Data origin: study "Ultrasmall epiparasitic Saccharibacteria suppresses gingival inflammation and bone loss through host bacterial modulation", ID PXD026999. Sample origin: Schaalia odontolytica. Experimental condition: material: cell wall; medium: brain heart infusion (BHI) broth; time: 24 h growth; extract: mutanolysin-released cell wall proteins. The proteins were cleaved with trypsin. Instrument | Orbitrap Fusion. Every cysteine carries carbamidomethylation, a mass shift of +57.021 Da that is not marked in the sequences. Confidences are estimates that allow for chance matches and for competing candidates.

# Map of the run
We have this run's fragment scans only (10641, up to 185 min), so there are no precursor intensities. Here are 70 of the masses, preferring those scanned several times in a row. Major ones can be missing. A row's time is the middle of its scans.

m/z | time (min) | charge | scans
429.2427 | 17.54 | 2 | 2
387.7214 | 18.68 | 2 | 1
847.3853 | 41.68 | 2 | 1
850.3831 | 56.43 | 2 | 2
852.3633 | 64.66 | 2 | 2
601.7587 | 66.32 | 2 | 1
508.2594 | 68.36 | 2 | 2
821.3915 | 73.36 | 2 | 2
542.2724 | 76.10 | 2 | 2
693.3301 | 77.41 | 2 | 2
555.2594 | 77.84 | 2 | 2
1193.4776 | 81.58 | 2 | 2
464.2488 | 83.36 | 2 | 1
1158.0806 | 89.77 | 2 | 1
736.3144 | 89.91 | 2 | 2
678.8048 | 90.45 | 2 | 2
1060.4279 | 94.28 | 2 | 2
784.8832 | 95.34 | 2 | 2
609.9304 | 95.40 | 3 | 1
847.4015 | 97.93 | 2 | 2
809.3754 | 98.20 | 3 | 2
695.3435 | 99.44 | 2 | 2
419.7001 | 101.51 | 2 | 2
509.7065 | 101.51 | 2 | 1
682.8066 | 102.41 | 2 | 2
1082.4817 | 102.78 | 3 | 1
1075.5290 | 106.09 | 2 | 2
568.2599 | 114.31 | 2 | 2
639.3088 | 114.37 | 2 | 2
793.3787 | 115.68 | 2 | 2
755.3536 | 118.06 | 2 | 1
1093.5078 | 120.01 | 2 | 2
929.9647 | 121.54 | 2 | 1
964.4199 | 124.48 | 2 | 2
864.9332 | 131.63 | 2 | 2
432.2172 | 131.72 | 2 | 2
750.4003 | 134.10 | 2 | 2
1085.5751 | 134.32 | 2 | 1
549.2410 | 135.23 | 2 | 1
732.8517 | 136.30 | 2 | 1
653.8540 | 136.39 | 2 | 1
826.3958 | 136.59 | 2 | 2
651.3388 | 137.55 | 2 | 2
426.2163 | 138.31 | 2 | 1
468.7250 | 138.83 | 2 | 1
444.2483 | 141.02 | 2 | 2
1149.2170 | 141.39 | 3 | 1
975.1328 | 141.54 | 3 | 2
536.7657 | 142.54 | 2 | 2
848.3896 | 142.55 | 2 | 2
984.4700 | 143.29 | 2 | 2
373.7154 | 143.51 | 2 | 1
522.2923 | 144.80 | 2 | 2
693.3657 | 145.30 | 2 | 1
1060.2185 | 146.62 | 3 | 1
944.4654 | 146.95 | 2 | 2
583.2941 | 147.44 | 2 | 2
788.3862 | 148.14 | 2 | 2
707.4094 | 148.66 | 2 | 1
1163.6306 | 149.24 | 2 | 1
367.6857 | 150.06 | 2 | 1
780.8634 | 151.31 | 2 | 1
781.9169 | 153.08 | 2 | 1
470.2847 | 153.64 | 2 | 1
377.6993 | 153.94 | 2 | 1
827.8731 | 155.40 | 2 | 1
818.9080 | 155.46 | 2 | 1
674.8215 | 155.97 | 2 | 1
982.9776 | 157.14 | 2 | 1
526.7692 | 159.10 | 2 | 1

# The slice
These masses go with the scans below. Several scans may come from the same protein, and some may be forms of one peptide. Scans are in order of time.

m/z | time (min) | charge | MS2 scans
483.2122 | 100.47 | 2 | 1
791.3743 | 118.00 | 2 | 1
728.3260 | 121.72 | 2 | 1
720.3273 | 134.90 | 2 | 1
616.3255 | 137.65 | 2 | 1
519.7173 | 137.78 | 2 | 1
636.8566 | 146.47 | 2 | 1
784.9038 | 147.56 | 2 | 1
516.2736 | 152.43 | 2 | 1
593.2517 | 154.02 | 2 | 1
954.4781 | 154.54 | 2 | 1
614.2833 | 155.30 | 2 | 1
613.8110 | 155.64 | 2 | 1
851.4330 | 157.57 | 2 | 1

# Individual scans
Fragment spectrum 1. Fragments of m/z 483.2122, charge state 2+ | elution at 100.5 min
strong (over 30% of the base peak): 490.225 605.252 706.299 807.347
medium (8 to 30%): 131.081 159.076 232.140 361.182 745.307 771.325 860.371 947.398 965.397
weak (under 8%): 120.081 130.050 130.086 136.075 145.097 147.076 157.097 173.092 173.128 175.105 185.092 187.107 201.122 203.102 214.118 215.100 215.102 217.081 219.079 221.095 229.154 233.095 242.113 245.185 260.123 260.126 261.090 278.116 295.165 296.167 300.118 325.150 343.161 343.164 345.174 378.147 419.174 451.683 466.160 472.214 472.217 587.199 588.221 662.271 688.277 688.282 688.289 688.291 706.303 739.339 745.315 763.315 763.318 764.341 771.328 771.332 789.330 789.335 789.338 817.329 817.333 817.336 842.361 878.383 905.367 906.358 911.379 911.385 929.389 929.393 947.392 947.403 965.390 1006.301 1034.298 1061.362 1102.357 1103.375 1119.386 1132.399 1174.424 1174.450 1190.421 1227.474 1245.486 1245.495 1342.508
What each peak is: y2 +GR at 232.140 | y3 +E at 361.182 | y4 +E at 490.225 | y6 +TD at 706.299 | y7 +T at 807.347 | y8 +A at 878.383 | b2 +SA at 159.076 | b3 +T at 260.123 | y4-H2O at 472.214 | y5-NH3 at 588.221 | y6-H2O at 688.289 | y7-H2O at 789.338 | y8-H2O at 860.371 | b3-H2O at 242.113 | b4-H2O at 343.161 | a2 at 131.081 | internal AT-CO at 145.097 | internal AT at 173.092 | internal TT-H2O at 185.092 | internal TT at 203.102 | internal TD at 217.081
Likeliest peptide: SATTDEEGR (prob. 99%)
Source protein: Large ribosomal subunit protein uL5 (rplE, A0A2X0U0Z4)

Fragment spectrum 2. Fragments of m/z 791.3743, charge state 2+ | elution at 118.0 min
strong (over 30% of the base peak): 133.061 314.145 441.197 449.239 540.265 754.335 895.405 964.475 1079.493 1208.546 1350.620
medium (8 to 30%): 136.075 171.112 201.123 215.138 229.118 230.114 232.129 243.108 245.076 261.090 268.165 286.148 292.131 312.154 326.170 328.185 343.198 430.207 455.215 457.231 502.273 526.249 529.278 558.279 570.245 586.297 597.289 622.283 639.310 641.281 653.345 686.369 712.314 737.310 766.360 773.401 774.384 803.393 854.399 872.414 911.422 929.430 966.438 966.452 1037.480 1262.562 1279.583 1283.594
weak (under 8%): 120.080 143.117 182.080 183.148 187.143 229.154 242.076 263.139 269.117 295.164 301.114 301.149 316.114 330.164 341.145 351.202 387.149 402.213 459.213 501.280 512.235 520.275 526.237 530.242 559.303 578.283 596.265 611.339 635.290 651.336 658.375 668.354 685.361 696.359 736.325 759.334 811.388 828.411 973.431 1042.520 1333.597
What each peak is: y1 +N at 133.061 | y2 +V at 232.129 | y8 at 828.411 | b3 +AGN at 243.108 | b4 +A at 314.145 | b7 +PDL at 639.310 | b8 +D at 754.335 | b10 +PL at 964.475 | b11 +D at 1079.493 | b12 +E at 1208.546 | b13 +A at 1279.583 | b14 +A at 1350.620 | y8-NH3 at 811.388 | b7-NH3 at 622.283 | b8-H2O at 736.325 | b8-NH3 at 737.310 | b13-NH3 at 1262.562 | b14-NH3 at 1333.597 | a4 at 286.148 | internal DEA at 316.114 | internal PDL at 326.170 | internal DEAA at 387.149 | internal PDLD at 441.197 | internal PLDE at 455.215 | internal PLDEA at 526.249 | internal PLDEAA at 597.289 | internal PDLDPL at 651.336
Likeliest peptide: AGNAPDLDPLDEAAVN (prob. 99%)
Source protein: Phenylalanine--tRNA ligase alpha subunit (pheS, A0A0V8RTF4)

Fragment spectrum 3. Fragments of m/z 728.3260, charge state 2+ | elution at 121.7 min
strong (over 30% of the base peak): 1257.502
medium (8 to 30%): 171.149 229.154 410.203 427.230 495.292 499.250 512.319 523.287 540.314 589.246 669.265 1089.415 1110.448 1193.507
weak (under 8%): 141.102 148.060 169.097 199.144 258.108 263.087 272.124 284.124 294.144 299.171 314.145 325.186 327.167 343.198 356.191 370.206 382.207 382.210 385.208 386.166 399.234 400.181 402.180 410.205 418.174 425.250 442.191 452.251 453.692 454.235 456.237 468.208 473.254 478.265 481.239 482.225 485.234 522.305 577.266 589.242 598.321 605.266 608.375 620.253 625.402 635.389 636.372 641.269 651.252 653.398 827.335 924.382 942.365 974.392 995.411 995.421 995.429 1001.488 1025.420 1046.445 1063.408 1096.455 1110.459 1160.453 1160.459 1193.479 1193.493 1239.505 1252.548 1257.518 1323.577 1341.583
What each peak is: y1 +E at 148.060 | y2 +D at 263.087 | y6 at 589.246 | y9 +M[+15.9949]TH at 974.392 | y10 +D at 1089.415 | y11 +A at 1160.453 | y12 +P at 1257.502 | b2 +VV at 199.144 | y10-CH4SO at 1025.420 | y11-CH4SO at 1096.455 | y12-CH4SO at 1193.507 | y12-H2O at 1239.505 | y12-H2O 2+ at 620.253 | a2 at 171.149 | internal AAD at 258.108 | internal PAD at 284.124 | internal PSAA at 327.167 | internal PSAAD at 442.191 | internal PADM[+15.9949]TH at 669.265
Likeliest peptide: VVPADM[+15.9949]THPSAADE (prob. 98%)
Source protein: Fumarate hydratase class II (fumC, A0A857A616)

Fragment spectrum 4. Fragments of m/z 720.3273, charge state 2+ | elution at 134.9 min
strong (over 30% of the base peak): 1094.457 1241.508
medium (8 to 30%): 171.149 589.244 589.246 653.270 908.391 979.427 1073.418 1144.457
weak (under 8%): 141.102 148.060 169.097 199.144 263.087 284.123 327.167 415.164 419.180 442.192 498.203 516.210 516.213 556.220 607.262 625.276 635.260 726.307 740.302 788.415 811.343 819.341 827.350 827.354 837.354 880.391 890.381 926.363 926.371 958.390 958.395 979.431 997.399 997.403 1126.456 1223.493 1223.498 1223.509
Compared with scan 3, the neutral mass is about 16.00 Da lighter. Recurring here: that scan's b2, y1, y2 and y6. Shifted by that mass: scan 3's y9 to 958.395, y10 to 1073.418, y11 to 1144.457, y12 to 1241.508.
What each peak is: y1 +E at 148.060 | y2 +D at 263.087 | y6 at 589.246 | y7 +H at 726.307 | y8 +T at 827.354 | y9 +M at 958.395 | y10 +D at 1073.418 | y11 +A at 1144.457 | y12 +P at 1241.508 | b2 +VV at 199.144 | y11-H2O at 1126.456 | y12-H2O at 1223.498 | a2 at 171.149 | internal PA-CO at 141.102 | internal PA at 169.097 | internal PAD at 284.123 | internal PSAA at 327.167 | internal PADM at 415.164 | internal PSAAD at 442.192 | internal PADMT at 516.213 | internal PADMTH at 653.270
Likeliest peptide: VVPADMTHPSAADE (prob. 99%)
Source protein: Fumarate hydratase class II (fumC, A0A857A616)

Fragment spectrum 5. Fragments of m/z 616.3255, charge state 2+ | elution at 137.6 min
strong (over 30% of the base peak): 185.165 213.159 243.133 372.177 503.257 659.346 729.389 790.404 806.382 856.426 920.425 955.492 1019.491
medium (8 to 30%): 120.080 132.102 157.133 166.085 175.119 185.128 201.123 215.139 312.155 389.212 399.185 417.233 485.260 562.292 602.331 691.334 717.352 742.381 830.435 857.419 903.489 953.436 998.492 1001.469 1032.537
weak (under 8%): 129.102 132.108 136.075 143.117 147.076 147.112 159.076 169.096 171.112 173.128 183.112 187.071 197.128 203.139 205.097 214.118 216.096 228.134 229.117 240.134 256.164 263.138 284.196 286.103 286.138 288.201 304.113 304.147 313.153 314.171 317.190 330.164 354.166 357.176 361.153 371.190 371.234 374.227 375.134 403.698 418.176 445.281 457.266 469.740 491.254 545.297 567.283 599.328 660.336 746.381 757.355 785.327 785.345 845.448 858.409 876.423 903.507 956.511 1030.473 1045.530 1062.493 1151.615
What each peak is: y1 +R at 175.119 | y3 +AA at 317.190 | y5 +GE at 503.257 | y7 +GV at 659.346 | y8 +M[+15.9949] at 806.382 | y8 2+ at 403.698 | y9 +N at 920.425 | y10 +V at 1019.491 | b2 +IV at 213.159 | b7 at 729.389 | y8-CH4SO at 742.381 | y9-CH4SO at 856.426 | y10-CH4SO at 955.492 | a2 at 185.165 | internal GVG at 214.118 | internal VGE at 286.138 | internal VGEA at 357.176 | internal VNM[+15.9949] at 361.153 | internal VNM[+15.9949]G at 418.176
Likeliest peptide: IVVNM[+15.9949]GVGEAAR (prob. 99%)
Source protein: Large ribosomal subunit protein uL5 (rplE, A0A2X0U0Z4)

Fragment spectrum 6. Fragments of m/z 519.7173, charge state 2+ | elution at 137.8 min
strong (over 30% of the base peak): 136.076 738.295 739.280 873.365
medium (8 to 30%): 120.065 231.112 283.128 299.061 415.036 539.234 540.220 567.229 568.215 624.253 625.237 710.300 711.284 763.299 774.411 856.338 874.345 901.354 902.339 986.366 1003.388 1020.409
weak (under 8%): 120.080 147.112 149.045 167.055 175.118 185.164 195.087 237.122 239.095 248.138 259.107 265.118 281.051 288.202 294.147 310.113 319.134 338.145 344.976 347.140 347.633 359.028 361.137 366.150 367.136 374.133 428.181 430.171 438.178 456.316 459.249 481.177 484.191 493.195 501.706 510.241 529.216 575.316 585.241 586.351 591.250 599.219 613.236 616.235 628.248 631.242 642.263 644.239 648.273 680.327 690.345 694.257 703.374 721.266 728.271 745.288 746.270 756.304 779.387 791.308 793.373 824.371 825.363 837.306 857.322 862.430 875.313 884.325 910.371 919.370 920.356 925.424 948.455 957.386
What each peak is: y1 +T at 120.065 | y2 +Y at 283.128 | y5 +HGN at 591.250 | y6 +G at 648.273 | y7 +D at 763.299 | y8 +F at 910.371 | b5 at 585.241 | b6 +G at 642.263 | b7 +N at 756.304 | b8 +Y at 919.370 | y2-H2O at 265.118 | y6-NH3 at 631.242 | y7-H2O at 745.288 | y7-NH3 at 746.270 | b2-NH3 at 259.107 | b3-NH3 at 374.133 | b4-H2O at 430.171 | b5-H2O at 567.229 | b5-NH3 at 568.215 | b6-H2O at 624.253 | b6-NH3 at 625.237 | b7-H2O at 738.295 | b7-NH3 at 739.280 | b8-H2O at 901.354 | b8-NH3 at 902.339 | a2 at 248.138 | internal GH at 195.087 | internal DGH at 310.113 | internal GHGN at 366.150 | internal DGHG at 367.136 | immonium F at 120.080 | immonium Y at 136.076
Likeliest peptide: QFDGHGNYT (prob. 99%)
Source protein: Large ribosomal subunit protein uL5 (rplE, A0A2X0U0Z4)

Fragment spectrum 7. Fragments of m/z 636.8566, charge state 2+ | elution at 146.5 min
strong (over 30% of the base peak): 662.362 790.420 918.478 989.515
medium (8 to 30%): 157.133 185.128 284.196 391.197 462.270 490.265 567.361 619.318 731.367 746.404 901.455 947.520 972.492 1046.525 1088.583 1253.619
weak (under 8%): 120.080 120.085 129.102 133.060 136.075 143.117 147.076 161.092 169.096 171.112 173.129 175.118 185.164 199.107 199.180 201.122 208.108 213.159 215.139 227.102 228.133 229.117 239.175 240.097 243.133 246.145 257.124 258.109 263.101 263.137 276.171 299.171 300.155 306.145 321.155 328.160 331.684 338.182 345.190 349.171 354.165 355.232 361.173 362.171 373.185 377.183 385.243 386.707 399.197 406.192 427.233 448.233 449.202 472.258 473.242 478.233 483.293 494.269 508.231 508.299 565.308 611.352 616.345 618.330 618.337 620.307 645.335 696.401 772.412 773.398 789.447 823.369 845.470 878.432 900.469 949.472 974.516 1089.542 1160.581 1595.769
What each peak is: y1 +R at 175.118 | y2 +Y at 338.182 | y4 +GV at 494.269 | y5 +A at 565.308 | y6 +P at 662.362 | y6 2+ at 331.684 | y7 +Q at 790.420 | y8 +Q at 918.478 | y9 +A at 989.515 | y10 +V at 1088.583 | b2 +AL at 185.128 | b3 +V at 284.196 | b4 +A at 355.232 | b5 +Q at 483.293 | b6 +Q at 611.352 | y2-NH3 at 321.155 | y6-NH3 at 645.335 | y7-NH3 at 773.398 | y8-NH3 at 901.455 | y9-NH3 at 972.492 | a2 at 157.133 | internal VA-CO at 143.117 | internal PA at 169.096 | internal VA at 171.112 | internal LV-CO at 185.164 | internal LV at 213.159 | internal AGV at 228.133 | internal QQ at 257.124 | internal VY at 263.137 | internal VAQ at 299.171 | internal AQQ at 328.160 | internal AGVY at 391.197 | internal VAQQ at 427.233 | immonium Y at 136.075
Likeliest peptide: ALVAQQPAGVYR (prob. 99%)
Source protein: Transcriptional regulator (APY09_01605, A0A0V8RYE9)

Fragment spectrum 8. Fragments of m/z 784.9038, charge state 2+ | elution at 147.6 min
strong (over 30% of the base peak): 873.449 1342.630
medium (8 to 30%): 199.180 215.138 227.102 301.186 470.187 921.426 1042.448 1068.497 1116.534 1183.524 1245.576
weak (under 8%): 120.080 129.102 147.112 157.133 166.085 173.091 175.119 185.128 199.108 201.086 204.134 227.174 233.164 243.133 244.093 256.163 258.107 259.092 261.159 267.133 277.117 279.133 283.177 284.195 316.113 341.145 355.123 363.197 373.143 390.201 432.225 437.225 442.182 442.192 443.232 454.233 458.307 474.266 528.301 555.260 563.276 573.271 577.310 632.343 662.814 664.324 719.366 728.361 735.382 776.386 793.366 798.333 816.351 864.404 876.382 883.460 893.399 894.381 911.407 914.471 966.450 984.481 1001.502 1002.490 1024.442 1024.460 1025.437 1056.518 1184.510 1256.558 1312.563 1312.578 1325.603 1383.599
What each peak is: y1 +K at 147.112 | y2 +G at 204.134 | y3 +P at 301.186 | y4 +M at 432.225 | y6 +SI at 632.343 | y9 +PGS at 873.449 | y9 2+ at 437.225 | y10 +E at 1002.490 | y11 +N at 1116.534 | y12 +E at 1245.576 | y13 +P at 1342.630 | y14 2+ +I at 728.361 | b2 +II at 227.174 | y1-H2O at 129.102 | y3-H2O at 283.177 | y10-H2O at 984.481 | y13-NH3 at 1325.603 | y13-H2O 2+ at 662.814 | a2 at 199.180 | internal PE-CO at 199.108 | internal PE at 227.102 | internal EN at 244.093 | internal PEN at 341.145 | internal PENE at 470.187 | internal PGSSIM at 573.271
Likeliest peptide: IIPENEPGSSIMPGK (prob. 99%)
Source protein: Fumarate hydratase class II (fumC, A0A857A616)

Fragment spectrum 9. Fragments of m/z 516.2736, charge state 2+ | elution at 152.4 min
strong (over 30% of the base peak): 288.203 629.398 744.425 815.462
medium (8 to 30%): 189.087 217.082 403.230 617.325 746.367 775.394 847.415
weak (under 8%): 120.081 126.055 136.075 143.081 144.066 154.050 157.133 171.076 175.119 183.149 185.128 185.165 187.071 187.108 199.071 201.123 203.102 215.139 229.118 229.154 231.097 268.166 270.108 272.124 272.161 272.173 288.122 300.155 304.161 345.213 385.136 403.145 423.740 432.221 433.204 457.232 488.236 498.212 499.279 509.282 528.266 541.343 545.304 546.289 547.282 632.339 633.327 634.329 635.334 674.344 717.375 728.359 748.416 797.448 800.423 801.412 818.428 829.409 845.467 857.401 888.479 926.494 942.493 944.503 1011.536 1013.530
What each peak is: y1 +R at 175.119 | y2 +E at 304.161 | y3 +E at 433.204 | y4 +L at 546.289 | y5 +A at 617.325 | y6 +E at 746.367 | y7 +T at 847.415 | b2 +AL at 185.128 | y6-H2O at 728.359 | y7-H2O at 829.409 | y8-H2O at 942.493 | b3-H2O at 268.166 | a2 at 157.133
Likeliest peptide: ALTEALEER (prob. 99%)
Source protein: Phenylalanine--tRNA ligase alpha subunit (pheS, A0A0V8RTF4)

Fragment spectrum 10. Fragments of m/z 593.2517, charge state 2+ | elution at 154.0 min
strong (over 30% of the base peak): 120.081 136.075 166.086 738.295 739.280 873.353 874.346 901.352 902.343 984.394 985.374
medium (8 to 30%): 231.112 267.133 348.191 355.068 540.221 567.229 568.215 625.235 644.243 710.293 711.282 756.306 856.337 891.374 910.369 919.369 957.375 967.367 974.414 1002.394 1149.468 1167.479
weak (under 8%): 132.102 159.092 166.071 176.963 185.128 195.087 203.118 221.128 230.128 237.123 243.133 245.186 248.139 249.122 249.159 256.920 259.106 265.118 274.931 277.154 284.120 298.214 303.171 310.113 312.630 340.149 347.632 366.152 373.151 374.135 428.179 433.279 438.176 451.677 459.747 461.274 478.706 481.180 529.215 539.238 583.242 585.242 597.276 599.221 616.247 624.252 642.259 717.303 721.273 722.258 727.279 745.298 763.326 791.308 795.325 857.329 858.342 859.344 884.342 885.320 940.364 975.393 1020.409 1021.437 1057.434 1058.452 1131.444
Relative to scan 6, the neutral mass is about 147.07 Da heavier. The peaks in common include that scan's b5, b6, b7 and b8. Moved by the same mass: that scan's y1 to 267.133 (y2 here), y7 to 910.369 (y8 here), y8 to 1057.434 (y9 here).
What each peak is: y1 +F at 166.086 | y2 +T at 267.133 | y8 at 910.369 | y9 +F at 1057.434 | y9 2+ at 529.215 | b5 at 585.242 | b6 +G at 642.259 | b7 +N at 756.306 | b8 +Y at 919.369 | b9 +T at 1020.409 | y2-H2O at 249.122 | y5-H2O at 583.242 | b2-NH3 at 259.106 | b3-H2O at 373.151 | b3-NH3 at 374.135 | b5-H2O at 567.229 | b5-NH3 at 568.215 | b5-H2O 2+ at 284.120 | b6-H2O at 624.252 | b6-NH3 at 625.235 | b6-H2O 2+ at 312.630 | b7-H2O at 738.295 | b7-NH3 at 739.280 | b8-H2O at 901.352 | b8-NH3 at 902.343 | b8-NH3 2+ at 451.677 | b9-H2O at 1002.394 | a2 at 248.139 | a8 at 891.374 | internal GH at 195.087 | internal YT-CO at 237.123 | internal YT at 265.118 | internal DGH at 310.113 | internal GHGN at 366.152 | immonium F at 120.081 | immonium Y at 136.075
Likeliest peptide: QFDGHGNYTF (prob. 99%)
Source protein: Large ribosomal subunit protein uL5 (rplE, A0A2X0U0Z4)

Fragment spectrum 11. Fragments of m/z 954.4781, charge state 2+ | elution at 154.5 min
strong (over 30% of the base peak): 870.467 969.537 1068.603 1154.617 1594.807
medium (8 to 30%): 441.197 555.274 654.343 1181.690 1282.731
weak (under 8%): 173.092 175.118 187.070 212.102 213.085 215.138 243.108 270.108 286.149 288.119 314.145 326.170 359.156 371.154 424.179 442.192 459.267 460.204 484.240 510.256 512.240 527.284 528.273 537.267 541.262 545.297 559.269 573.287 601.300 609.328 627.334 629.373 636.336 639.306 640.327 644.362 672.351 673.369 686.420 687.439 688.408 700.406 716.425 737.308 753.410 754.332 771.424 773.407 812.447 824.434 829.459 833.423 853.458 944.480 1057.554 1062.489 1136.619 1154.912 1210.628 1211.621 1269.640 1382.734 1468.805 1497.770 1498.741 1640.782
Relative to scan 2, the neutral mass is about 326.21 Da heavier. The peaks in common include that scan's b3, b4, b7 and b8. Moved by the same mass: scan 2's y1 to 459.267 (y4 here), y8 to 1154.617 (y11 here).
What each peak is: y1 +R at 175.118 | y4 +NAV at 459.267 | y6 +AV at 629.373 | y7 +A at 700.406 | y8 +E at 829.459 | y9 +D at 944.480 | y10 +L at 1057.554 | y11 +P at 1154.617 | y12 +D at 1269.640 | y13 +L at 1382.734 | y14 +D at 1497.770 | y15 +P at 1594.807 | y16 2+ +A at 833.423 | b3 +AGN at 243.108 | b4 +A at 314.145 | b7 +PDL at 639.306 | b8 +D at 754.332 | y11-H2O at 1136.619 | y16-H2O 2+ at 824.434 | b8-NH3 at 737.308 | b11-NH3 at 1062.489 | a4 at 286.149 | internal PDL at 326.170 | internal PDLD at 441.197
Likeliest peptide: AGNAPDLDPLDEAAVNAVR (prob. 99%)
Source protein: Phenylalanine--tRNA ligase alpha subunit (pheS, A0A0V8RTF4)

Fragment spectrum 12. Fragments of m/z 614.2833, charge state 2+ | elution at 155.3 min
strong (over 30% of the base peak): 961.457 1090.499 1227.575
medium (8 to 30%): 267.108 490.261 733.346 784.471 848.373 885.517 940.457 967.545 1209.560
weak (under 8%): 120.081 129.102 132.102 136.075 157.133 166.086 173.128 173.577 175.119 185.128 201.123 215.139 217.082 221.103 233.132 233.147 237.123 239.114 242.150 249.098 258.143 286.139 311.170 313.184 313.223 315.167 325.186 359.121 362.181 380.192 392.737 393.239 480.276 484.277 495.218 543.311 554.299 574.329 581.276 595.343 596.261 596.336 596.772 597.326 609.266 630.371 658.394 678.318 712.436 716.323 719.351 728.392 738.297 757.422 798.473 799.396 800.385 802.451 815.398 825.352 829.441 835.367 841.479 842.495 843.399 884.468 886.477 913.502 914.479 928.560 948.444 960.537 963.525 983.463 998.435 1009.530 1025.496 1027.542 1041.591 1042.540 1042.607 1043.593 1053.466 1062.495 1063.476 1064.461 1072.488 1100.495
What each peak is: y1 +R at 175.119 | y4 +SID at 490.261 | y6 +QD at 733.346 | y7 +D at 848.373 | y8 +I at 961.457 | y9 +E at 1090.499 | b2 +HE at 267.108 | b3 +I at 380.192 | b4 +D at 495.218 | b6 +QD at 738.297 | y6-NH3 at 716.323 | y9-H2O at 1072.488 | b2-H2O at 249.098 | b3-H2O at 362.181 | a2 at 239.114 | internal DQD at 359.121
Likeliest peptide: HEIDQDSIDR (prob. 99%)
Source protein: Large ribosomal subunit protein uL5 (rplE, A0A2X0U0Z4)

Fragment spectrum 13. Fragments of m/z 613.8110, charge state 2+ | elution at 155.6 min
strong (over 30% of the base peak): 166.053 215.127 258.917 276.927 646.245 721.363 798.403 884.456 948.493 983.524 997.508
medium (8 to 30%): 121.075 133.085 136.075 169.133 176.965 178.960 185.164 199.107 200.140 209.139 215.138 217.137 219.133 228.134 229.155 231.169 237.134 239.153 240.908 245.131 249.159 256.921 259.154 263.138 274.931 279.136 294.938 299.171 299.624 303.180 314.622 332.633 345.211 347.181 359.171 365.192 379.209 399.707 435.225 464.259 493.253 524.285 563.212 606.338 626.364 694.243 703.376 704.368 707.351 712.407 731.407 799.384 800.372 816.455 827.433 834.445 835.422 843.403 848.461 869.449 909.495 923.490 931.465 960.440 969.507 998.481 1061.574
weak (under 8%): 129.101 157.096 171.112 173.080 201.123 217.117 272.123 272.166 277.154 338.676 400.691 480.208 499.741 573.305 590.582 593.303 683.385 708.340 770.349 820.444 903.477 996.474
What each peak is: y1 +M[+15.9949] at 166.053 | y2 +L at 279.136 | b3 +IQH at 379.209 | b4 +N at 493.253 | b5 +L at 606.338 | b6 +D at 721.363 | b7 +I at 834.445 | b8 +N at 948.493 | b9 +L at 1061.574 | y2-CH4SO at 215.138 | b8-NH3 at 931.465
Likeliest peptide: IQHNLDINLM[+15.9949] (prob. 99%)
Source protein: Fumarate hydratase class II (fumC, A0A857A616)

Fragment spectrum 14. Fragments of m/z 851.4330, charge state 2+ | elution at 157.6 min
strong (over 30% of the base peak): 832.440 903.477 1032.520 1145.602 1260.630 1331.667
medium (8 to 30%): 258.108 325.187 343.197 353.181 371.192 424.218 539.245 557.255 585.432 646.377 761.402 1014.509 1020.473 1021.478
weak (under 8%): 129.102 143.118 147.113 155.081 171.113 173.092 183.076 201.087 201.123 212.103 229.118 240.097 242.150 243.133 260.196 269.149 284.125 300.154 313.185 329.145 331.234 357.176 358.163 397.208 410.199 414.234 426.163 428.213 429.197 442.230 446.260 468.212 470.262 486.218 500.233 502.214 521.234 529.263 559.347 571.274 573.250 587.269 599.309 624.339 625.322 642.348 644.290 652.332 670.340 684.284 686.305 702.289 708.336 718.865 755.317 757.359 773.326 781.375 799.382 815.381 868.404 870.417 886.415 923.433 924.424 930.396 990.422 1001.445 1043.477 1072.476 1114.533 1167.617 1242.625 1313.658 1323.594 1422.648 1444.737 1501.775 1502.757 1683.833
What each peak is: y1 +K at 147.113 | y2 +L at 260.196 | y3 +A at 331.234 | y4 +D at 446.260 | y5 +L at 559.347 | y6 +S at 646.377 | y7 +D at 761.402 | y8 +A at 832.440 | y9 +A at 903.477 | y10 +E at 1032.520 | y11 +I at 1145.602 | y12 +D at 1260.630 | y13 +A at 1331.667 | y15 +GL at 1501.775 | b2 +EA at 201.087 | b3 +G at 258.108 | b4 +L at 371.192 | b5 +A at 442.230 | b6 +D at 557.255 | b7 +I at 670.340 | b8 +E at 799.382 | b9 +A at 870.417 | y1-H2O at 129.102 | y10-H2O at 1014.509 | y12-H2O at 1242.625 | y13-H2O at 1313.658 | b2-H2O at 183.076 | b3-H2O at 240.097 | b4-H2O at 353.181 | b5-H2O at 424.218 | b6-H2O at 539.245 | b7-H2O at 652.332 | b8-H2O at 781.375 | a2 at 173.092 | a4 at 343.197 | a5 at 414.234 | a6 at 529.263 | a7 at 642.348 | internal GL-CO at 143.118 | internal GL at 171.113 | internal SL at 201.123 | internal DI at 229.118 | internal AGL at 242.150 | internal IE at 243.133 | internal LAD at 300.154 | internal AGLA at 313.185 | internal GLAD at 357.176 | internal DIE at 358.163 | internal ADIE at 429.197
Likeliest peptide: EAGLADIEAADSLDALK (prob. 99%)
Source protein: Phenylalanine--tRNA ligase alpha subunit (pheS, A0A0V8RTF4)

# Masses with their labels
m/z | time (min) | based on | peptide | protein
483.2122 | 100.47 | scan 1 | SATTDEEGR | rplE
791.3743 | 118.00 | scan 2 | AGNAPDLDPLDEAAVN | pheS
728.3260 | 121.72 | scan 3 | VVPADM[+15.9949]THPSAADE | fumC
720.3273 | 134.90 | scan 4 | VVPADMTHPSAADE | fumC
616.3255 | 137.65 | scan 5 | IVVNM[+15.9949]GVGEAAR | rplE
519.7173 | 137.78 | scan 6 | QFDGHGNYT | rplE
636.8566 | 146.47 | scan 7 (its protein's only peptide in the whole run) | ALVAQQPAGVYR | Transcriptional regulator (A0A0V8RYE9) (rests on one peptide)
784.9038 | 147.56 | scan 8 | IIPENEPGSSIMPGK | fumC
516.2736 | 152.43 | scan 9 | ALTEALEER | pheS
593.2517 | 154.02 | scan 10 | QFDGHGNYTF | rplE
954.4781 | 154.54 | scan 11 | AGNAPDLDPLDEAAVNAVR | pheS
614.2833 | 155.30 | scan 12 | HEIDQDSIDR | rplE
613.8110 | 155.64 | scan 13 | IQHNLDINLM[+15.9949] | fumC
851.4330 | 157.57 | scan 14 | EAGLADIEAADSLDALK | pheS

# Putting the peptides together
- Scans 1, 5, 6, 10 and 12: 5 peptides of Large ribosomal subunit protein uL5 (rplE, A0A2X0U0Z4). These scans cover residues 35-46, 122-131, 140-149 and 160-168 of its 181 residues.
- Scans 2, 9, 11 and 14: 4 peptides of Phenylalanine--tRNA ligase alpha subunit (pheS, A0A0V8RTF4). These scans cover residues 2-37 and 78-86 of its 361 residues.
- Scans 3, 4, 8 and 13: 3 peptides of Fumarate hydratase class II (fumC, A0A857A616). These scans cover residues 312-326, 400-409 and 456-469 of its 469 residues.